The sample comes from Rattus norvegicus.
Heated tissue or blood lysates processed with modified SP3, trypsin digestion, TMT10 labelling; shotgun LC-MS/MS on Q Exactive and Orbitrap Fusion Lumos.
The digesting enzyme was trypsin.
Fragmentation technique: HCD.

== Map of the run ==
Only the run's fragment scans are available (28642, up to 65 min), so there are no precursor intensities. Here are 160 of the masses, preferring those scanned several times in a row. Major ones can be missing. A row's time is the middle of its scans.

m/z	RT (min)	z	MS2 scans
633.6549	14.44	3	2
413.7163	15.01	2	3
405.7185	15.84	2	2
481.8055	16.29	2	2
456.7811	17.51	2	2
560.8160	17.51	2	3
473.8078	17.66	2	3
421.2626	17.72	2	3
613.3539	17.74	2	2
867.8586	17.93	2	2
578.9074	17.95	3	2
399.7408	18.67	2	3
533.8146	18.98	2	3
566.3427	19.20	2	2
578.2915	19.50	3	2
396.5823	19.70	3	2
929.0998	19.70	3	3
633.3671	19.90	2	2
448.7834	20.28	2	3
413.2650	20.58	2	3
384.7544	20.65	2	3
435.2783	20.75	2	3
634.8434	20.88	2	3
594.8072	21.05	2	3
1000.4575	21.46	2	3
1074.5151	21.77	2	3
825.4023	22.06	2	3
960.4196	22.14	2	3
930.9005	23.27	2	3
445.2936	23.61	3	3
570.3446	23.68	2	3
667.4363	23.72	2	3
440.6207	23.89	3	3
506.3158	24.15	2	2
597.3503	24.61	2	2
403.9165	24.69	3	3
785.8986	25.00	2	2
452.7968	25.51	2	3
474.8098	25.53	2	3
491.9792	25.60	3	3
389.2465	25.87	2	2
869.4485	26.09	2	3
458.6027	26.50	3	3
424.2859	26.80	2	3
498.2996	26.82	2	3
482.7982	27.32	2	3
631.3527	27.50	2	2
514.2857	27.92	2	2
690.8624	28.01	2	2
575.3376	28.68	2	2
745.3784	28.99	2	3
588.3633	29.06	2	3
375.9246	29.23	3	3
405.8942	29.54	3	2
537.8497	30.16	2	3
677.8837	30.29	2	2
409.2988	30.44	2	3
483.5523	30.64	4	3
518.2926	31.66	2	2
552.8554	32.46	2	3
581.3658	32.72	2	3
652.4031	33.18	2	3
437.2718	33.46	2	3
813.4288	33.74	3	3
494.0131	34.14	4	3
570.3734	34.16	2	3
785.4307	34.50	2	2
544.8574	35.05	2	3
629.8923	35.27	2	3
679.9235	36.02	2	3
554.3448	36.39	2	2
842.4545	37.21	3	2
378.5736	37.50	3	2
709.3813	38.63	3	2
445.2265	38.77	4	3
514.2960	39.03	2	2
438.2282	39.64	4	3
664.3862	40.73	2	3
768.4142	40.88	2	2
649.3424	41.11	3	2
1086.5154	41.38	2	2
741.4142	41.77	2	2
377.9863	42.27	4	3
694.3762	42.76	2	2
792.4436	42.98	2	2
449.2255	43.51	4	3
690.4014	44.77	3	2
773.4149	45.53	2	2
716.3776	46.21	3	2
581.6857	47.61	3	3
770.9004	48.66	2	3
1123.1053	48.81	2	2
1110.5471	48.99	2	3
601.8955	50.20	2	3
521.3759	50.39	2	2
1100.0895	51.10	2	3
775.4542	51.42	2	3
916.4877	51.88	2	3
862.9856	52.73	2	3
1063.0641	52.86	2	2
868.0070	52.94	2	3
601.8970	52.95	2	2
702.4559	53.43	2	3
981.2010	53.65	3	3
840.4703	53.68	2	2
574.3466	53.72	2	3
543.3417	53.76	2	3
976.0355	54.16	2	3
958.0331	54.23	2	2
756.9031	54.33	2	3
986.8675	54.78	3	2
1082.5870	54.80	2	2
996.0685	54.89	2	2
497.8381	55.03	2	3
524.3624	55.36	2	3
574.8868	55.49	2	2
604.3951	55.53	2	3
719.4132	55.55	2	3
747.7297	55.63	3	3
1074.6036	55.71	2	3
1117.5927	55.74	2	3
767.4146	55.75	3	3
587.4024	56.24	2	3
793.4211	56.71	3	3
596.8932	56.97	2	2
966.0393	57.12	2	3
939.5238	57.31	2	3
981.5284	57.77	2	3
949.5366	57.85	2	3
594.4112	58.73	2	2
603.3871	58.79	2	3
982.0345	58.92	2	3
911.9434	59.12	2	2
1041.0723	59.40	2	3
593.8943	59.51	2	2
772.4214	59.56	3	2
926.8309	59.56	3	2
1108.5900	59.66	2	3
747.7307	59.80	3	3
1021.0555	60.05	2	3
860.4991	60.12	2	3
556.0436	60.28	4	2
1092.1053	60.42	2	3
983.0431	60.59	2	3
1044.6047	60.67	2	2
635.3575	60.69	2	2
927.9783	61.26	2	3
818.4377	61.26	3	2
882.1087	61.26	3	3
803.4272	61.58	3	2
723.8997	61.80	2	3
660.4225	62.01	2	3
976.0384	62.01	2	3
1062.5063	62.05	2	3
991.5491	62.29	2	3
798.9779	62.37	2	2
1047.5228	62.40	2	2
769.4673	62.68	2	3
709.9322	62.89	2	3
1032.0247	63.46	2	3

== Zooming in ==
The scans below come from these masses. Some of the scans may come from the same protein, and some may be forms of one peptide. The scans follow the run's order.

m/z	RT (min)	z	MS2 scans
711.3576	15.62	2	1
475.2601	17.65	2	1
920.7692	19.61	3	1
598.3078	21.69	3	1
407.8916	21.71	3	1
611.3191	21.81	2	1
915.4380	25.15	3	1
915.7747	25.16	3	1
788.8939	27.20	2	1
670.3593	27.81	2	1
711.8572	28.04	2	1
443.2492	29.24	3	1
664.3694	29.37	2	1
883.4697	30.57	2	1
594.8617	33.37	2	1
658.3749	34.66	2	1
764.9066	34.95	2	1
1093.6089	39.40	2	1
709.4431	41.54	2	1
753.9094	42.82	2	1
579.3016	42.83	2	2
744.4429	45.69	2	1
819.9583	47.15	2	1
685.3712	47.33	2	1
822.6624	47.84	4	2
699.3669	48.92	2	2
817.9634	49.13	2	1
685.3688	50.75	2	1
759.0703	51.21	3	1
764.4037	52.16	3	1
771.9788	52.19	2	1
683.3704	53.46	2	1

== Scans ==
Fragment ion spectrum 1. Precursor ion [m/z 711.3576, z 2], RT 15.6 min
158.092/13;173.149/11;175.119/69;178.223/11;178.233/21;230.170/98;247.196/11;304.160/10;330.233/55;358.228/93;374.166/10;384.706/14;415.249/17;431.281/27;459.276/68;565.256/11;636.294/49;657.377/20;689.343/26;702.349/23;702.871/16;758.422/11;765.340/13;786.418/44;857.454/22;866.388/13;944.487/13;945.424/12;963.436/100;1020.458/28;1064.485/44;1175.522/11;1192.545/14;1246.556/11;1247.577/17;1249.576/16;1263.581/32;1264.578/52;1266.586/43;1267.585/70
Leading candidate: [TMT6plex]-QTPTEASSSER, 0.99
Ion assignments: y1+ at 175.119; y2+ at 304.160; y5+ at 565.256; y6+ at 636.294; y7+ at 765.340; y8+ at 866.388; y9+ at 963.436; y10+ at 1064.485; b1+ at 358.228; b2+ at 459.276; b4+ at 657.377; b5+ at 786.418; b6+ at 857.454; b7+ at 944.487; y1-NH3+ at 158.092; y3-NH3+ at 374.166; y9-H2O+ at 945.424; a1+ at 330.233; a2+ at 431.281; a5+ at 758.422; precursor-H2O++ at 702.349; whole tag at 230.170

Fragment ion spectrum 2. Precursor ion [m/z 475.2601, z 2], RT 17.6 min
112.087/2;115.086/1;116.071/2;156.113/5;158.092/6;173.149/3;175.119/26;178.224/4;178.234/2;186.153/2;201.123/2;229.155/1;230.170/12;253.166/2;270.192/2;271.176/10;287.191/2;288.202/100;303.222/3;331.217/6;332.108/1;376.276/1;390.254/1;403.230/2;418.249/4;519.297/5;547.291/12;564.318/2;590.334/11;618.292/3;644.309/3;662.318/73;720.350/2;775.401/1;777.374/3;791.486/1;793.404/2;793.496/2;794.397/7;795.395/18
Leading candidate: SIFAQDLR, 0.40
Ion assignments: y1+ at 175.119; y2+ at 288.202; y3+ at 403.230; b2+ at 201.123; b5+ at 547.291; b6+ at 662.318; b7+ at 775.401; y1-NH3+ at 158.092; y2-H2O+ at 270.192; y2-NH3+ at 271.176; b6-H2O+ at 644.309; a5+ at 519.297; Imm-R-NH3 at 112.087

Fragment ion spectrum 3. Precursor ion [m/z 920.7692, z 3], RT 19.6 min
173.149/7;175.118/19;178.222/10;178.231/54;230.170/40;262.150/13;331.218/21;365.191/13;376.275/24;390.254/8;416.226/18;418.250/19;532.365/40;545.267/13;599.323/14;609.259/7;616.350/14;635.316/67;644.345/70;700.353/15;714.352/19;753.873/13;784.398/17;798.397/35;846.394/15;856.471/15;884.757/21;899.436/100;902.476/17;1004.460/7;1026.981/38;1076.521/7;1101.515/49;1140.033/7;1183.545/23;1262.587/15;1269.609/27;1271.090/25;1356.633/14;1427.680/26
Leading candidate: [TMT6plex]-TSPEPQREDASPAPGTTAEEAM[Oxidation]SR, 0.90
Ion assignments: y1+ at 175.118; y2+ at 262.150; y5+ at 609.259; b1+ at 331.218; b2+ at 418.250; b4+ at 644.345; b9++ at 635.316; b11++ at 714.352; b13++ at 798.397; b19++ at 1076.521; y4-CH4SO+ at 416.226; y5-CH4SO+ at 545.267; y8-CH4SO+ at 846.394; y10-CH4SO+ at 1004.460; y11-CH4SO+ at 1101.515; y13-CH4SO+ at 1269.609; y14-CH4SO+ at 1356.633; y15-CH4SO+ at 1427.680; b12-H2O++ at 753.873; a2+ at 390.254; a4+ at 616.350; precursor-CH4SO+++ at 899.436; whole tag at 230.170

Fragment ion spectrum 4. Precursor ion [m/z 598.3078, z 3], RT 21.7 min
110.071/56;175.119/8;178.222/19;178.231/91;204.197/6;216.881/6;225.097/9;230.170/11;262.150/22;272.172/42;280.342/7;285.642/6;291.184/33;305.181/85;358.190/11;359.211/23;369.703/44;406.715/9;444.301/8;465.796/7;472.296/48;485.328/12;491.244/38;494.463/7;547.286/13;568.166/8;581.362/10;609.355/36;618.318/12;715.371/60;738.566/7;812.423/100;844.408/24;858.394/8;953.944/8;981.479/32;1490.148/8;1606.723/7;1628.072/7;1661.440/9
Leading candidate: [TMT6plex]-EIHEAGDPPAGVESR, 0.99
Ion assignments: y1+ at 175.119; y2+ at 262.150; y5+ at 547.286; y6+ at 618.318; y7+ at 715.371; y7++ at 358.190; y8+ at 812.423; y8++ at 406.715; b1+ at 359.211; b2+ at 472.296; b3+ at 609.355; b3++ at 305.181; b4++ at 369.703; b7+ at 981.479; b7++ at 491.244; a2+ at 444.301; a3+ at 581.362; Imm-H at 110.071; whole tag at 230.170

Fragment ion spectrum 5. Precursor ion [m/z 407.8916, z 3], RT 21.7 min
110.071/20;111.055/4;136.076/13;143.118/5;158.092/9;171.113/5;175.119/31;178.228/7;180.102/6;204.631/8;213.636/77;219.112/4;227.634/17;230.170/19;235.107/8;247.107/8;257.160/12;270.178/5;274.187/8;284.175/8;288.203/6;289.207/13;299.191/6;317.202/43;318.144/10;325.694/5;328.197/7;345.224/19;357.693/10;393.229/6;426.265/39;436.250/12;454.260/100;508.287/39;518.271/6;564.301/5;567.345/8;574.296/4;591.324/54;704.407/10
Leading candidate: [TMT6plex]-SHLM[Oxidation]YAVR, 0.99
Ion assignments: y1+ at 175.119; y2+ at 274.187; y3+ at 345.224; y4+ at 508.287; y5+++ at 219.112; b1+ at 317.202; b2+ at 454.260; b2++ at 227.634; b3+ at 567.345; b3++ at 284.175; b4++ at 357.693; y1-NH3+ at 158.092; y2-NH3+ at 257.160; y3-NH3+ at 328.197; y5-CH4SO+ at 591.324; y6-CH4SO+ at 704.407; b2-H2O+ at 436.250; a1+ at 289.207; a2+ at 426.265; internal AV-CO at 143.118; internal AV at 171.113; internal YA at 235.107; Imm-H at 110.071; Imm-Y at 136.076; whole tag at 230.170

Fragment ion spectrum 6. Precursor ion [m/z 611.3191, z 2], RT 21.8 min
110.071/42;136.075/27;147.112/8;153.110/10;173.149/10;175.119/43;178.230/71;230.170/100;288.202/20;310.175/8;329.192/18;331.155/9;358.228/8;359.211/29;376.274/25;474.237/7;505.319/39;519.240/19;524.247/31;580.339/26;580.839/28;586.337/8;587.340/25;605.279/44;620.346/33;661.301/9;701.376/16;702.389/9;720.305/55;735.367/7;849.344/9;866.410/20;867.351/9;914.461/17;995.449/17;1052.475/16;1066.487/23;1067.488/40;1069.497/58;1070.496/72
Leading candidate: no confident match

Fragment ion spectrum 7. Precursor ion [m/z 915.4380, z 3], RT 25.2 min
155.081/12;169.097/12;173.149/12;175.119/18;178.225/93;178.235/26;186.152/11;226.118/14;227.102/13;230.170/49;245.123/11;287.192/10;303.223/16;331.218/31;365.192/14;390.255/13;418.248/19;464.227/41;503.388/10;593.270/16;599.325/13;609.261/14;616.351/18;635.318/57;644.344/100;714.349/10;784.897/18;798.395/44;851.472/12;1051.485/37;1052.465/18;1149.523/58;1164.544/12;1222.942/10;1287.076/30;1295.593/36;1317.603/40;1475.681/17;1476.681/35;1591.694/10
Relative to scan 3, this peptide measures about 15.99 Da lighter. The peaks in common include scan 3's b1+, b2+, b4+, b9++, b11++, b13++ and y1+. Moved by the same mass: scan 3's y5+ to 593.270.
Leading candidate: [TMT6plex]-TSPEPQREDASPAPGTTAEEAMSR, 0.90
Ion assignments: y1+ at 175.119; y4+ at 464.227; y5+ at 593.270; y10+ at 1052.465; y11+ at 1149.523; y13+ at 1317.603; y15+ at 1475.681; b1+ at 331.218; b2+ at 418.248; b4+ at 644.344; b9++ at 635.318; b11++ at 714.349; b13++ at 798.395; y2-NH3+ at 245.123; a1+ at 303.223; a2+ at 390.255; a4+ at 616.351; internal PG at 155.081; internal PA at 169.097; internal PQ at 226.118; internal PE at 227.102; whole tag at 230.170

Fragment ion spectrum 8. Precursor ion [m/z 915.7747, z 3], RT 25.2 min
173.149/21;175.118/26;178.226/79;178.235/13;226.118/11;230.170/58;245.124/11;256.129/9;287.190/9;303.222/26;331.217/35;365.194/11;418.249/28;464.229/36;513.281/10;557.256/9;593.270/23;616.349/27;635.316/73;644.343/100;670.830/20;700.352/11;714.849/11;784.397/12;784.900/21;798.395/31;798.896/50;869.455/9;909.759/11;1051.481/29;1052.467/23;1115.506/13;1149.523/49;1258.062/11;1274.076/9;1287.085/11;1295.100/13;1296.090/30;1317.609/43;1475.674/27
Leading candidate: [TMT6plex]-TSPEPQREDASPAPGTTAEEAMSR with an M+1 precursor, 0.99
Ion assignments: y1+ at 175.118; y4+ at 464.229; y5+ at 593.270; y10+ at 1052.467; y11+ at 1149.523; y13+ at 1317.609; y15+ at 1475.674; y21++ at 1115.506; b1+ at 331.217; b2+ at 418.249; b4+ at 644.343; b6+ at 869.455; b7++ at 513.281; b9++ at 635.316; b10++ at 670.830; b13++ at 798.395; y2-NH3+ at 245.124; a1+ at 303.222; a4+ at 616.349; precursor-NH3+++ at 909.759; internal PQ at 226.118; internal ASP at 256.129; internal PGTTAE at 557.256; whole tag at 230.170; b13++ isotope at 798.896

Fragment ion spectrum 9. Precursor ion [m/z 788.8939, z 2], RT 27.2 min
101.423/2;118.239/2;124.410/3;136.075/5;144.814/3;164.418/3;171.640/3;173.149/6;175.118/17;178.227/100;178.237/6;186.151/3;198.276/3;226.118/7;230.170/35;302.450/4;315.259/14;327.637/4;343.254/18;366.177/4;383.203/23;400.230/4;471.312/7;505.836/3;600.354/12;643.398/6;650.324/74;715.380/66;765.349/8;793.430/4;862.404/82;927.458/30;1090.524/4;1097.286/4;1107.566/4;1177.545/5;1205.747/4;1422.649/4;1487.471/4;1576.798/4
Leading candidate: [TMT6plex]-LQEDPN[Deamidated]YSPQR, 0.99
Ion assignments: y1+ at 175.118; y3+ at 400.230; y5+ at 650.324; y6+ at 765.349; y7+ at 862.404; b1+ at 343.254; b2+ at 471.312; b3+ at 600.354; b4+ at 715.380; b6+ at 927.458; b7+ at 1090.524; b8+ at 1177.545; y3-NH3+ at 383.203; a1+ at 315.259; internal PQ at 226.118; Imm-Y at 136.075; whole tag at 230.170

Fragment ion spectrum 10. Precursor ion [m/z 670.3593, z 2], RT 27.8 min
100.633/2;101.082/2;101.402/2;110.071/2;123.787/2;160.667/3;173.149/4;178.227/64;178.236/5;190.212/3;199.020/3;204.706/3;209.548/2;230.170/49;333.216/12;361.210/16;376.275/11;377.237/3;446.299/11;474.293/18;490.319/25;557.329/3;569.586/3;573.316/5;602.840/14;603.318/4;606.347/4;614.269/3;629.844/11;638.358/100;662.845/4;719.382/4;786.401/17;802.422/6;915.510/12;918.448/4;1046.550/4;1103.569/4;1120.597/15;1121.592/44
Leading candidate: [TMT6plex]-MLM[Oxidation]NDNK[TMT6plex], 0.75
Ion assignments: y1+ at 376.275; y2+ at 490.319; y4+ at 719.382; b1+ at 361.210; b2+ at 474.293; y5-CH4SO+ at 802.422; y6-CH4SO+ at 915.510; b3-CH4SO+ at 557.329; b3-H2O+ at 603.318; b5-CH4SO+ at 786.401; a1+ at 333.216; a2+ at 446.299; precursor-CH4SO++ at 638.358; whole tag at 230.170

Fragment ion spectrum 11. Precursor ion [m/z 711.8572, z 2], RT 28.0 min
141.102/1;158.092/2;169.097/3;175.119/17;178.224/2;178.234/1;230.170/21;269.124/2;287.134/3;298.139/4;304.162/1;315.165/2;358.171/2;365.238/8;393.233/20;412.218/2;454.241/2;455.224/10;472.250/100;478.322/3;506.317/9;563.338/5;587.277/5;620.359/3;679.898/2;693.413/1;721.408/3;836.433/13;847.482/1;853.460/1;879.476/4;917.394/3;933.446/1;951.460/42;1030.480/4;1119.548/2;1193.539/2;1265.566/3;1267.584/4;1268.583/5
Leading candidate: [TMT6plex]-YLGGTDDPAER, 0.99
Ion assignments: y1+ at 175.119; y2+ at 304.162; y4+ at 472.250; y5+ at 587.277; y9+ at 917.394; y10+ at 1030.480; b1+ at 393.233; b2+ at 506.317; b3+ at 563.338; b4+ at 620.359; b5+ at 721.408; b6+ at 836.433; b7+ at 951.460; b9+ at 1119.548; y1-NH3+ at 158.092; y2-NH3+ at 287.134; y3-NH3+ at 358.171; y4-H2O+ at 454.241; y4-NH3+ at 455.224; b7-H2O+ at 933.446; a1+ at 365.238; a2+ at 478.322; a5+ at 693.413; internal PA-CO at 141.102; internal PA at 169.097; internal PAE at 298.139; whole tag at 230.170

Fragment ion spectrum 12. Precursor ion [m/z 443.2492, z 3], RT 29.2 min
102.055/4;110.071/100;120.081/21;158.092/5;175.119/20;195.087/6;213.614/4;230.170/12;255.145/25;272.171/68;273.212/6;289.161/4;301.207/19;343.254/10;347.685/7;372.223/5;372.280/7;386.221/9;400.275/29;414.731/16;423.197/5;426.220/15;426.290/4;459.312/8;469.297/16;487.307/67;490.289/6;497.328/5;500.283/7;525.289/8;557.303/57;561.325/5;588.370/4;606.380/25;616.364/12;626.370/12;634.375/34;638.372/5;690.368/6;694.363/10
Leading candidate: [TMT6plex]-AVSFHGVEPR, 0.99
Ion assignments: y1+ at 175.119; y2+ at 272.171; y4+ at 500.283; y5+ at 557.303; y6+ at 694.363; y6++ at 347.685; b1+ at 301.207; b2+ at 400.275; b3+ at 487.307; b4+ at 634.375; b5++ at 386.221; b6++ at 414.731; y1-NH3+ at 158.092; y2-NH3+ at 255.145; b3-H2O+ at 469.297; b4-H2O+ at 616.364; a1+ at 273.212; a2+ at 372.280; a3+ at 459.312; a4+ at 606.380; internal HG at 195.087; internal HGVE at 423.197; Imm-E at 102.055; Imm-H at 110.071; Imm-F at 120.081; whole tag at 230.170

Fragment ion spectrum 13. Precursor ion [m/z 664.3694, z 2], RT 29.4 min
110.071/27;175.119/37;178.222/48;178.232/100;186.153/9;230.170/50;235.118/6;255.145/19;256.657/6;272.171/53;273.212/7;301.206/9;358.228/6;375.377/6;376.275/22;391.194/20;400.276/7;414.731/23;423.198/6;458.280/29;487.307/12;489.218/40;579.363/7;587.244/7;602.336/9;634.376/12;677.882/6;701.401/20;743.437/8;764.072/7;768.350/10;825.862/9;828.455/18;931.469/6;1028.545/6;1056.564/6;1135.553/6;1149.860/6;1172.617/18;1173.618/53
The same neutral mass as scan 12, in a different charge state and at about the same time. The peaks in common include that scan's b1+, b2+, b3+, b4+, b6++, y1+ and y2+.
Leading candidate: [TMT6plex]-AVSFHGVEPR, 0.99
Ion assignments: y1+ at 175.119; y2+ at 272.171; b1+ at 301.206; b2+ at 400.276; b3+ at 487.307; b4+ at 634.376; b6+ at 828.455; b6++ at 414.731; b8+ at 1056.564; y2-NH3+ at 255.145; a1+ at 273.212; internal HGVE at 423.198; Imm-H at 110.071; whole tag at 230.170

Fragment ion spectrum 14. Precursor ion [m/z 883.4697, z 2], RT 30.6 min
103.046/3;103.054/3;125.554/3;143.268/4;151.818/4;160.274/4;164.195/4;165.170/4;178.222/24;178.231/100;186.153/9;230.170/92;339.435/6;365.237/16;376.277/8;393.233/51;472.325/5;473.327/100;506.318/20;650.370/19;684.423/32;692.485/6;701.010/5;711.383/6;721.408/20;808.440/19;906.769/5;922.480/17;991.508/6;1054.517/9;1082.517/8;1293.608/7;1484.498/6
Leading candidate: [TMT6plex]-YLGSASNC[Carbamidomethyl]PNPK[TMT6plex], 0.99
Ion assignments: y1+ at 376.277; y2+ at 473.327; y4+ at 684.423; b1+ at 393.233; b2+ at 506.318; b4+ at 650.370; b5+ at 721.408; b6+ at 808.440; b7+ at 922.480; b8+ at 1082.517; b10+ at 1293.608; a1+ at 365.237; a8+ at 1054.517; whole tag at 230.170

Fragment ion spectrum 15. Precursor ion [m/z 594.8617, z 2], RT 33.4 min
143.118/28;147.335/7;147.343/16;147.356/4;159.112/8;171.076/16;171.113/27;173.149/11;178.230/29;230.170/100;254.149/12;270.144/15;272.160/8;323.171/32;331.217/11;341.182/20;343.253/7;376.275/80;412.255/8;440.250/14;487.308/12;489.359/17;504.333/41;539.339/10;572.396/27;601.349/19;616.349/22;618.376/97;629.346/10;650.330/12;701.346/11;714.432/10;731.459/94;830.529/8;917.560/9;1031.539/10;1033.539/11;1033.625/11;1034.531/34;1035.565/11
Leading candidate: GLTSVINQK[TMT6plex], 0.99
Ion assignments: y1+ at 376.275; y2+ at 504.333; y3+ at 618.376; y4+ at 731.459; y5+ at 830.529; y6+ at 917.560; b2+ at 171.113; b3+ at 272.160; y2-NH3+ at 487.308; y3-NH3+ at 601.349; y4-NH3+ at 714.432; b3-H2O+ at 254.149; b4-H2O+ at 341.182; b5-H2O+ at 440.250; a2+ at 143.118; whole tag at 230.170

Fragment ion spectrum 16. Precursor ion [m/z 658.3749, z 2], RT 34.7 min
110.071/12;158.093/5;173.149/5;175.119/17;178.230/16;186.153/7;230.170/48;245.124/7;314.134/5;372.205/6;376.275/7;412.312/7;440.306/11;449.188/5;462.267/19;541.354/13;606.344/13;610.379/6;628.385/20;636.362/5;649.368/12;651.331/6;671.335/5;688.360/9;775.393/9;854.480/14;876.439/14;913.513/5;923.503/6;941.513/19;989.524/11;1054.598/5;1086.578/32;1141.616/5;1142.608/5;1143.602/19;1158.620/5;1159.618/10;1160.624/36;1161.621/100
Leading candidate: [TMT6plex]-PLTSPESLSR, 0.99
Ion assignments: y1+ at 175.119; y4+ at 462.267; y6+ at 688.360; y7+ at 775.393; y8+ at 876.439; y9+ at 989.524; b2+ at 440.306; b3+ at 541.354; b4+ at 628.385; b6+ at 854.480; b7+ at 941.513; b8+ at 1054.598; y1-NH3+ at 158.093; y2-NH3+ at 245.124; y6-NH3+ at 671.335; b4-H2O+ at 610.379; b7-H2O+ at 923.503; a2+ at 412.312; a7+ at 913.513; precursor-H2O++ at 649.368; internal SPE at 314.134; whole tag at 230.170

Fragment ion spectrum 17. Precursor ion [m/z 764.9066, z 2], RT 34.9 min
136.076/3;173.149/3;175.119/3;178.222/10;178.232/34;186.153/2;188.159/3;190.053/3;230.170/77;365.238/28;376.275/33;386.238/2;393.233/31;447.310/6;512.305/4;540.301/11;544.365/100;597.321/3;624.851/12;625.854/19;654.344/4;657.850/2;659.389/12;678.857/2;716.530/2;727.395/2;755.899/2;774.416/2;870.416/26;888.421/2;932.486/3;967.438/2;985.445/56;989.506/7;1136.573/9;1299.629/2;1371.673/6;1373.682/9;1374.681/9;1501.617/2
Leading candidate: [TMT6plex]-YFGGTDDPAK[TMT6plex], 0.99
Ion assignments: y1+ at 376.275; y2+ at 447.310; y3+ at 544.365; y4+ at 659.389; y5+ at 774.416; y7+ at 932.486; y8+ at 989.506; y9+ at 1136.573; b1+ at 393.233; b2+ at 540.301; b3+ at 597.321; b4+ at 654.344; b6+ at 870.416; b7+ at 985.445; b7-H2O+ at 967.438; a1+ at 365.238; a2+ at 512.305; precursor-H2O++ at 755.899; Imm-Y at 136.076; whole tag at 230.170

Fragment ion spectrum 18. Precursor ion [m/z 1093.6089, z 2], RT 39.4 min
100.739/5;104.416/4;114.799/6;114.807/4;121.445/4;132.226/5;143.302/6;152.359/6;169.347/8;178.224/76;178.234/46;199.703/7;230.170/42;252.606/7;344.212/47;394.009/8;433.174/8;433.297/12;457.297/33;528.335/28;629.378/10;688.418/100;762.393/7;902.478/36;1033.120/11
Leading candidate: [TMT6plex]-NLATSADTPPSTIPGTGK[TMT6plex], 0.90
Ion assignments: y2+ at 433.297; y5+ at 688.418; b1+ at 344.212; b2+ at 457.297; b3+ at 528.335; b4+ at 629.378; b7+ at 902.478; whole tag at 230.170

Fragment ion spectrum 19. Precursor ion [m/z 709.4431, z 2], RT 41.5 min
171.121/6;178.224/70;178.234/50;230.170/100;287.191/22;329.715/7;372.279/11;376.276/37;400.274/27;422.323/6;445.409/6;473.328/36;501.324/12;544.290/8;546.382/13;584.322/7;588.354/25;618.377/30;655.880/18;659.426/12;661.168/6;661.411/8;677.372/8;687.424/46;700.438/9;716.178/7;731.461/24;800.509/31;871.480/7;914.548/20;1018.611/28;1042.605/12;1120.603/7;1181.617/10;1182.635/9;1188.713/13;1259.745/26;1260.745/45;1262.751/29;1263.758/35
Compared with scan 15, the neutral mass is about 229.16 Da heavier. Recurring here: scan 15's y1+, y3+ and y4+. Shifted by that mass: that scan's b2+ to 400.274, b3+ to 501.324.
Leading candidate: [TMT6plex]-GLTSVINQK[TMT6plex], 0.99
Ion assignments: y1+ at 376.276; y3+ at 618.377; y4+ at 731.461; y7+ at 1018.611; b1+ at 287.191; b2+ at 400.274; b3+ at 501.324; b4+ at 588.354; b5+ at 687.424; b6+ at 800.509; b7+ at 914.548; b8+ at 1042.605; a2+ at 372.279; a3+ at 473.328; a5+ at 659.426; precursor-H2O++ at 700.438; whole tag at 230.170

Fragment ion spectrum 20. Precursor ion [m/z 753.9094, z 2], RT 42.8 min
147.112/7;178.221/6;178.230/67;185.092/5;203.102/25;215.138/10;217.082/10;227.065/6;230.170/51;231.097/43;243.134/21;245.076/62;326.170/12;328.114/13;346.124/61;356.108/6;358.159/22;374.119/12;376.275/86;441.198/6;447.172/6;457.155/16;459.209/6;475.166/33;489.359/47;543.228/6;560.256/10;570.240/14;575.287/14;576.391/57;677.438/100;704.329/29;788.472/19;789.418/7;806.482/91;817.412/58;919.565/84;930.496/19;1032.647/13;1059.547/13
Leading candidate: TEDELLETSLK[TMT6plex], 0.99
Ion assignments: y1+ at 376.275; y2+ at 489.359; y3+ at 576.391; y4+ at 677.438; y5+ at 806.482; y6+ at 919.565; y7+ at 1032.647; b2+ at 231.097; b3+ at 346.124; b4+ at 475.166; y5-H2O+ at 788.472; b3-H2O+ at 328.114; b4-H2O+ at 457.155; b5-H2O+ at 570.240; a2+ at 203.102; a4+ at 447.172; internal EL-CO at 215.138; internal ED-CO at 217.082; internal ED-H2O at 227.065; internal EL at 243.134; internal ED at 245.076; internal EDE-H2O at 356.108; internal DEL at 358.159; internal EDE at 374.119; whole tag at 230.170

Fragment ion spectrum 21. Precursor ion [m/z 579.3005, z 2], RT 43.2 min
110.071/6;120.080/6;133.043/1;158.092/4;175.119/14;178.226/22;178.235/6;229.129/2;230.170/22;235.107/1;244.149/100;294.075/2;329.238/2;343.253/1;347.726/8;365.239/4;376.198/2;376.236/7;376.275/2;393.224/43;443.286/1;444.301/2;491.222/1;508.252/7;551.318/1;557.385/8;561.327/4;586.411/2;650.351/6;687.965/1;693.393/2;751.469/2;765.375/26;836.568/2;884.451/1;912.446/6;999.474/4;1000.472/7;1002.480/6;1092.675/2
Leading candidate: [TMT6plex]-YWAN[Deamidated]FAR, 0.95
Ion assignments: y1+ at 175.119; y3+ at 393.224; y4+ at 508.252; b3+ at 650.351; b4+ at 765.375; b5+ at 912.446; y1-NH3+ at 158.092; y2-NH3+ at 229.129; y3-NH3+ at 376.198; y4-NH3+ at 491.222; a1+ at 365.239; a2+ at 551.318; a5+ at 884.451; Imm-F at 120.080; whole tag at 230.170

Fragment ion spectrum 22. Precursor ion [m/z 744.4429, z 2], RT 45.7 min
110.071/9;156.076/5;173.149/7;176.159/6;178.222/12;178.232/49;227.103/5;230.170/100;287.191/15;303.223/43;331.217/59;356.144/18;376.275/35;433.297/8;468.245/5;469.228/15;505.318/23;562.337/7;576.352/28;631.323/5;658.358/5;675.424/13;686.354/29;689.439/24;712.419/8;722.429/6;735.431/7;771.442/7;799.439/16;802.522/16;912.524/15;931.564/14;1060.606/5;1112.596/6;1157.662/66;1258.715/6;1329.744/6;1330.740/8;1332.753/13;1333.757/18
Leading candidate: [TMT6plex]-TPEEILAEK[TMT6plex], 0.99
Ion assignments: y1+ at 376.275; y2+ at 505.318; y3+ at 576.352; y4+ at 689.439; y5+ at 802.522; y6+ at 931.564; y7+ at 1060.606; y8+ at 1157.662; b1+ at 331.217; b4+ at 686.354; b5+ at 799.439; b6+ at 912.524; b8+ at 1112.596; a1+ at 303.223; a4+ at 658.358; a5+ at 771.442; precursor-H2O++ at 735.431; internal PE at 227.103; internal PEE at 356.144; internal PEEI at 469.228; whole tag at 230.170

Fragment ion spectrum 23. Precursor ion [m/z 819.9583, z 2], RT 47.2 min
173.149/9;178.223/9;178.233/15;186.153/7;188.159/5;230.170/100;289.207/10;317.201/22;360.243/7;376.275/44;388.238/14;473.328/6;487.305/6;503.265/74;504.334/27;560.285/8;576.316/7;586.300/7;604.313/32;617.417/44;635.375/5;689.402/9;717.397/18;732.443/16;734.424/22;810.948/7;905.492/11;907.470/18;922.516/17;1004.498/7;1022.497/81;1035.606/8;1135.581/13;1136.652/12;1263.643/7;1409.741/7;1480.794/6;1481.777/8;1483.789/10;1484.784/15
Leading candidate: [TMT6plex]-SADTLW[Trp->Kynurenin]DIQK[TMT6plex], 0.90
Ion assignments: y1+ at 376.275; y2+ at 504.334; y3+ at 617.417; y4+ at 732.443; y5+ at 922.516; y6+ at 1035.606; y7+ at 1136.652; b1+ at 317.201; b2+ at 388.238; b3+ at 503.265; b4+ at 604.313; b5+ at 717.397; b6+ at 907.470; b7+ at 1022.497; b8+ at 1135.581; b9+ at 1263.643; y2-NH3+ at 487.305; y5-NH3+ at 905.492; b4-H2O+ at 586.300; a1+ at 289.207; a2+ at 360.243; a4+ at 576.316; a5+ at 689.402; precursor-H2O++ at 810.948; whole tag at 230.170

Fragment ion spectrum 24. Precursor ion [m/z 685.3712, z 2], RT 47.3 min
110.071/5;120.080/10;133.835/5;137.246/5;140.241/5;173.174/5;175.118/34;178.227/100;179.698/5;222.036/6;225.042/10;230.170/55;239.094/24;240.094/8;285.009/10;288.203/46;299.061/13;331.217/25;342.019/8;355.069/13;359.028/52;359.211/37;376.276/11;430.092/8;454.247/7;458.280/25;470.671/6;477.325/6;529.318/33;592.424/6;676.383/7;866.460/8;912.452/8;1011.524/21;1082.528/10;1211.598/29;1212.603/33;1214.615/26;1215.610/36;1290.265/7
Leading candidate: [TMT6plex]-EVAFW[Trp->Kynurenin]SELR, 0.90
Ion assignments: y1+ at 175.118; y2+ at 288.203; y7+ at 912.452; y8+ at 1011.524; b1+ at 359.211; b2+ at 458.280; b3+ at 529.318; b4+ at 676.383; b5+ at 866.460; b7+ at 1082.528; a1+ at 331.217; Imm-F at 120.080; whole tag at 230.170

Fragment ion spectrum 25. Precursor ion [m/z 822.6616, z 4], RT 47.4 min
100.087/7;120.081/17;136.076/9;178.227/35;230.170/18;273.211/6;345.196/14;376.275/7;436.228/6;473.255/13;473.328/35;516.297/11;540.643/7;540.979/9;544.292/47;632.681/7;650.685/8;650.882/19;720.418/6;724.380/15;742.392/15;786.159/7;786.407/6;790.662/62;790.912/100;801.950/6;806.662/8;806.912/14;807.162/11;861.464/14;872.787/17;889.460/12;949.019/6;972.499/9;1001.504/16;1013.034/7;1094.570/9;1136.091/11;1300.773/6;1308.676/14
Leading candidate: [TMT6plex]-DAGAPTFM[Oxidation]YEFEYRPSFVSAM[Oxidation]RPK[TMT6plex], 0.90
Ion assignments: y1+ at 376.275; y2+ at 473.328; b1+ at 345.196; b3+ at 473.255; b4+ at 544.292; b6+ at 742.392; b7+ at 889.460; b6-H2O+ at 724.380; b8-CH4SO+ at 972.499; a4+ at 516.297; a7+ at 861.464; precursor-CH4SO++++ at 806.662; Imm-F at 120.081; Imm-Y at 136.076; whole tag at 230.170; precursor-CH4SO++++ isotope at 806.912; precursor-CH4SO++++ 2nd isotope at 807.162

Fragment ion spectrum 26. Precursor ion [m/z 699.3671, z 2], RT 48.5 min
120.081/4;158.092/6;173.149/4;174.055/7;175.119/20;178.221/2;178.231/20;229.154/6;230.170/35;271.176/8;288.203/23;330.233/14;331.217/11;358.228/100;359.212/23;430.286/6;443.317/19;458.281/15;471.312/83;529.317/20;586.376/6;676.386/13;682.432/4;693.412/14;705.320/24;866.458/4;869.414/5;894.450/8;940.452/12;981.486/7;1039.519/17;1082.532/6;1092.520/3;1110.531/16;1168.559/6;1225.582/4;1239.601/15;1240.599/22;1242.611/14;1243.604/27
Compared with scan 24, this peptide measures about 27.99 Da heavier. The peaks in common include that scan's b1+, b2+, b3+, b4+, y1+ and y2+. Moved by the same mass: that scan's b5+ to 894.450, b7+ to 1110.531, y7+ to 940.452, y8+ to 1039.519.
Leading candidate: [TMT6plex]-EVAFW[Dioxidation]SELR, 0.90
Ion assignments: y1+ at 175.119; y2+ at 288.203; y6+ at 869.414; y7+ at 940.452; y8+ at 1039.519; b1+ at 359.212; b2+ at 458.281; b3+ at 529.317; b4+ at 676.386; b5+ at 894.450; b6+ at 981.486; b7+ at 1110.531; y1-NH3+ at 158.092; y2-NH3+ at 271.176; y5-NH3+ at 705.320; b7-H2O+ at 1092.520; a1+ at 331.217; a2+ at 430.286; a5+ at 866.458; a7+ at 1082.532; Imm-F at 120.081; whole tag at 230.170

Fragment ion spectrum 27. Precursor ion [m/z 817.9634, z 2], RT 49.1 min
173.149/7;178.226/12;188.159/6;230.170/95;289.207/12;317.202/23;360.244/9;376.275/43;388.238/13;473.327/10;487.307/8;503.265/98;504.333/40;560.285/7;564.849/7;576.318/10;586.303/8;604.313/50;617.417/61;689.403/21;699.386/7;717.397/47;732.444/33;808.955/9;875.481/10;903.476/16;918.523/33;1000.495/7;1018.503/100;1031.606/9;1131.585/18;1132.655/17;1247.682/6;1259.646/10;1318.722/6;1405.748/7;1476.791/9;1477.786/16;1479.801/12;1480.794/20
Against scan 23, this peptide measures about 3.99 Da lighter. Recurring here: scan 23's b2+, b3+, b4+, b5+, y1+, y2+, y3+ and y4+. Moved by the same mass: that scan's b6+ to 903.476, b7+ to 1018.503, b8+ to 1131.585, b9+ to 1259.646, y5+ to 918.523.
Leading candidate: [TMT6plex]-SADTLWDIQK[TMT6plex], 0.99
Ion assignments: y1+ at 376.275; y2+ at 504.333; y3+ at 617.417; y4+ at 732.444; y5+ at 918.523; y6+ at 1031.606; y7+ at 1132.655; y8+ at 1247.682; y9+ at 1318.722; b1+ at 317.202; b2+ at 388.238; b3+ at 503.265; b4+ at 604.313; b5+ at 717.397; b6+ at 903.476; b7+ at 1018.503; b8+ at 1131.585; b9+ at 1259.646; y2-NH3+ at 487.307; b4-H2O+ at 586.303; b5-H2O+ at 699.386; b7-H2O+ at 1000.495; a1+ at 289.207; a2+ at 360.244; a4+ at 576.318; a5+ at 689.403; a6+ at 875.481; precursor-H2O++ at 808.955; whole tag at 230.170

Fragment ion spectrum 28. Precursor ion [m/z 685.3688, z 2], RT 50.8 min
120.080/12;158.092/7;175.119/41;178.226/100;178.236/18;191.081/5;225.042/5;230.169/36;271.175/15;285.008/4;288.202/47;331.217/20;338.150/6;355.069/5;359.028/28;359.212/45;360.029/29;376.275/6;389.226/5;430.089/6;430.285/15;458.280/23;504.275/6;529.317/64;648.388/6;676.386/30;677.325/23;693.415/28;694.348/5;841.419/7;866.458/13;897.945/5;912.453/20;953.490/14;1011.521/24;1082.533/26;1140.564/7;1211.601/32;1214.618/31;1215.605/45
The same precursor as scan 24, but 3 min later. Shared peaks include scan 24's b3+, b4+, b5+, b7+, y1+, y2+, y7+ and y8+.
Leading candidate: [TMT6plex]-EVAFW[Trp->Kynurenin]SELR, 0.90
Ion assignments: y1+ at 175.119; y2+ at 288.202; y4+ at 504.275; y5+ at 694.348; y6+ at 841.419; y7+ at 912.453; y8+ at 1011.521; b1+ at 359.212; b2+ at 458.280; b3+ at 529.317; b4+ at 676.386; b5+ at 866.458; b6+ at 953.490; b7+ at 1082.533; y1-NH3+ at 158.092; y2-NH3+ at 271.175; y5-NH3+ at 677.325; a1+ at 331.217; a2+ at 430.285; a4+ at 648.388; internal FW[Trp->Kynurenin] at 338.150; Imm-F at 120.080; whole tag at 230.169

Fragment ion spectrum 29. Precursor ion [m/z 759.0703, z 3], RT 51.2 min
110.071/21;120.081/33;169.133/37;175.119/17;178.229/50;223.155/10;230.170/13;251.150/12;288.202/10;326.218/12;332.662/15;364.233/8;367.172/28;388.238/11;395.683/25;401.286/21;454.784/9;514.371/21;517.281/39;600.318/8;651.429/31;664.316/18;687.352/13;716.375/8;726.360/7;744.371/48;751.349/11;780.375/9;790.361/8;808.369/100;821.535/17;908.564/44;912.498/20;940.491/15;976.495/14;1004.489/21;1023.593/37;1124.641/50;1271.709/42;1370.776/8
Leading candidate: [TMT6plex]-TGEM[Oxidation]SGPVFTDSGIHIILR, 0.99
Ion assignments: y1+ at 175.119; y2+ at 288.202; y3+ at 401.286; y4+ at 514.371; y5+ at 651.429; y5++ at 326.218; y7+ at 821.535; y8+ at 908.564; y8++ at 454.784; y9+ at 1023.593; y10+ at 1124.641; y11+ at 1271.709; y12+ at 1370.776; b2+ at 388.238; b3+ at 517.281; b4+ at 664.316; b5+ at 751.349; b6+ at 808.369; b8+ at 1004.489; b4-CH4SO+ at 600.318; b5-CH4SO+ at 687.352; b6-CH4SO+ at 744.371; b6-H2O+ at 790.361; b8-CH4SO+ at 940.491; a6+ at 780.375; a8+ at 976.495; internal IH-CO at 223.155; internal IH at 251.150; internal IHI at 364.233; Imm-H at 110.071; Imm-F at 120.081; whole tag at 230.170

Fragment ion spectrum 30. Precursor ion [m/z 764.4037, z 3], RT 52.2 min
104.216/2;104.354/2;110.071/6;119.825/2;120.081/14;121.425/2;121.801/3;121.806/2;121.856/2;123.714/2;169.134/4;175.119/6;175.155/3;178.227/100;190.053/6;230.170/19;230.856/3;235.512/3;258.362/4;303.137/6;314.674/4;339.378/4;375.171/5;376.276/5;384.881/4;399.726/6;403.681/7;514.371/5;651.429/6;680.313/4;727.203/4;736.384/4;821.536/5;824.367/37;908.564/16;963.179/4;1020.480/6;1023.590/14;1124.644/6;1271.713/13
Compared with scan 29, this peptide measures about 16.00 Da heavier. Recurring here: that scan's y1+, y4+, y5+, y7+, y8+, y9+, y10+ and y11+. Shifted by that mass: scan 29's b4+ to 680.313, b6+ to 824.367, b8+ to 1020.480.
Leading candidate: [TMT6plex]-TGEM[Dioxidation]SGPVFTDSGIHIILR, 0.85
Ion assignments: y1+ at 175.119; y4+ at 514.371; y5+ at 651.429; y7+ at 821.536; y8+ at 908.564; y9+ at 1023.590; y10+ at 1124.644; y11+ at 1271.713; b4+ at 680.313; b6+ at 824.367; b8+ at 1020.480; Imm-H at 110.071; Imm-F at 120.081; whole tag at 230.170

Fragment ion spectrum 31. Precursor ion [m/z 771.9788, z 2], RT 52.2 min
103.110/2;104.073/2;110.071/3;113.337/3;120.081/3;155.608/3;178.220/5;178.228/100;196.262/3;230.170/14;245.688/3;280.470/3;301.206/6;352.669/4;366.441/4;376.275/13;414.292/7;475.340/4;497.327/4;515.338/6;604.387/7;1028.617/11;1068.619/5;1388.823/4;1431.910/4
Leading candidate: [TMT6plex]-ALTPLVDEVK[TMT6plex], 0.99
Ion assignments: y1+ at 376.275; y2+ at 475.340; y3+ at 604.387; y7+ at 1028.617; b1+ at 301.206; b2+ at 414.292; b3+ at 515.338; b8+ at 1068.619; b3-H2O+ at 497.327; whole tag at 230.170

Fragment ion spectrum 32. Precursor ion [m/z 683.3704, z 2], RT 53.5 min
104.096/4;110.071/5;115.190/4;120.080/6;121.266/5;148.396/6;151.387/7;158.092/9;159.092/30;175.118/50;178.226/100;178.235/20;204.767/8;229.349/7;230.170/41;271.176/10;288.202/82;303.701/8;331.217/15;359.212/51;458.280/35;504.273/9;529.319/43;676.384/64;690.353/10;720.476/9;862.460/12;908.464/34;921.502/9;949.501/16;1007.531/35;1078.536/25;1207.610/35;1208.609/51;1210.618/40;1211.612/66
Compared with scan 28, the neutral mass is about 4.00 Da lighter. The peaks in common include scan 28's b1+, b2+, b3+, b4+, y1+, y2+ and y4+. Moved by the same mass: that scan's b5+ to 862.460, b6+ to 949.501, b7+ to 1078.536, y5+ to 690.353, y7+ to 908.464.
Leading candidate: [TMT6plex]-EVAFWSELR, 0.99
Ion assignments: y1+ at 175.118; y2+ at 288.202; y4+ at 504.273; y5+ at 690.353; y7+ at 908.464; y8+ at 1007.531; b1+ at 359.212; b2+ at 458.280; b3+ at 529.319; b4+ at 676.384; b5+ at 862.460; b6+ at 949.501; b7+ at 1078.536; y1-NH3+ at 158.092; y2-NH3+ at 271.176; a1+ at 331.217; a6+ at 921.502; Imm-F at 120.080; Imm-W at 159.092; whole tag at 230.170

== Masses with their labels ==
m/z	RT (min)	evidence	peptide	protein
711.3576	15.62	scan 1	[TMT6plex]-QTPTEASSSER	Tsc22d1
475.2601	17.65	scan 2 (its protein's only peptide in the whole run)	SIFAQDLR (only a guess)	Tlr9, if the peptide is right (rests on one peptide)
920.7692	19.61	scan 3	[TMT6plex]-TSPEPQREDASPAPGTTAEEAM[Oxidation]SR	Bag6
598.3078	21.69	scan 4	[TMT6plex]-EIHEAGDPPAGVESR	Tsks
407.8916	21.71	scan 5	[TMT6plex]-SHLM[Oxidation]YAVR	Tsc22d1
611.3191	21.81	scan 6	no label	-
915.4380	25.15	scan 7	[TMT6plex]-TSPEPQREDASPAPGTTAEEAMSR	Bag6
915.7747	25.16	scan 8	[TMT6plex]-TSPEPQREDASPAPGTTAEEAMSR with an M+1 precursor	Bag6
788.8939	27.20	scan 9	[TMT6plex]-LQEDPN[Deamidated]YSPQR	Bag6
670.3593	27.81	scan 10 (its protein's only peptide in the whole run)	[TMT6plex]-MLM[Oxidation]NDNK[TMT6plex] (uncertain)	Efhc1, if the peptide is right (rests on one peptide)
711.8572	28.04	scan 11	[TMT6plex]-YLGGTDDPAER	a variant or close relative of Ces1d
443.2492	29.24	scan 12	[TMT6plex]-AVSFHGVEPR	Tsks
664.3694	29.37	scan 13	[TMT6plex]-AVSFHGVEPR	Tsks
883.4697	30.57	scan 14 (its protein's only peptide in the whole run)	[TMT6plex]-YLGSASNC[Carbamidomethyl]PNPK[TMT6plex]	Lrrc58 (rests on one peptide)
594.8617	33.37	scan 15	GLTSVINQK[TMT6plex]	Ldhb
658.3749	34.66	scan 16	[TMT6plex]-PLTSPESLSR	Bag6
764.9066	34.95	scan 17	[TMT6plex]-YFGGTDDPAK[TMT6plex]	Ces1d
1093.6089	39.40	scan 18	[TMT6plex]-NLATSADTPPSTIPGTGK[TMT6plex]	Smg1
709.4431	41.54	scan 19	[TMT6plex]-GLTSVINQK[TMT6plex]	Ldhb
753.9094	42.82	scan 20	TEDELLETSLK[TMT6plex]	Ces1d
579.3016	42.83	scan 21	[TMT6plex]-YWAN[Deamidated]FAR	Ces1d (or a close relative)
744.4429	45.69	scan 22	[TMT6plex]-TPEEILAEK[TMT6plex]	Ces1d
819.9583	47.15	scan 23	[TMT6plex]-SADTLW[Trp->Kynurenin]DIQK[TMT6plex]	Ldhb
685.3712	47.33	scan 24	[TMT6plex]-EVAFW[Trp->Kynurenin]SELR	Ces1d
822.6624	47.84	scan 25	[TMT6plex]-DAGAPTFM[Oxidation]YEFEYRPSFVSAM[Oxidation]RPK[TMT6plex]	Ces1d
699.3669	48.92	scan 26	[TMT6plex]-EVAFW[Dioxidation]SELR	Ces1d
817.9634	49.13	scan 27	[TMT6plex]-SADTLWDIQK[TMT6plex]	Ldhb
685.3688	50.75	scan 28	[TMT6plex]-EVAFW[Trp->Kynurenin]SELR	Ces1d
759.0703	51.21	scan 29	[TMT6plex]-TGEM[Oxidation]SGPVFTDSGIHIILR	Pin1
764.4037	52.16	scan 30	[TMT6plex]-TGEM[Dioxidation]SGPVFTDSGIHIILR	Pin1
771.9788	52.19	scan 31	[TMT6plex]-ALTPLVDEVK[TMT6plex]	Tsks
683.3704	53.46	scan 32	[TMT6plex]-EVAFWSELR	Ces1d

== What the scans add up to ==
- Scans 1 and 5: 2 peptides of TSC22 domain family protein 1 (Tsc22d1, P62501). These scans cover residues 445-455 and 970-977 of its 1050 residues.
- Scans 3, 7, 8, 9 and 16: 3 peptides of Large proline-rich protein BAG6 (Bag6, Q6MG49). These scans cover residues 977-1000, 1092-1101 and 1124-1134 of its 1146 residues.
- Scans 4, 12, 13 and 31: 3 peptides of Testis-specific serine kinase substrate (Tsks, P60531). These scans cover residues 14-28, 52-61 and 464-473 of its 585 residues.
- Scans 11, 17, 20, 21, 22, 24, 25, 26, 28 and 32: 7 peptides of Carboxylesterase 1D (Ces1d, P16303) or of its close relatives.
- Scans 15, 19, 23 and 27: 2 peptides of L-lactate dehydrogenase B chain (Ldhb, P42123). These scans cover residues 300-308 and 320-329 of its 334 residues.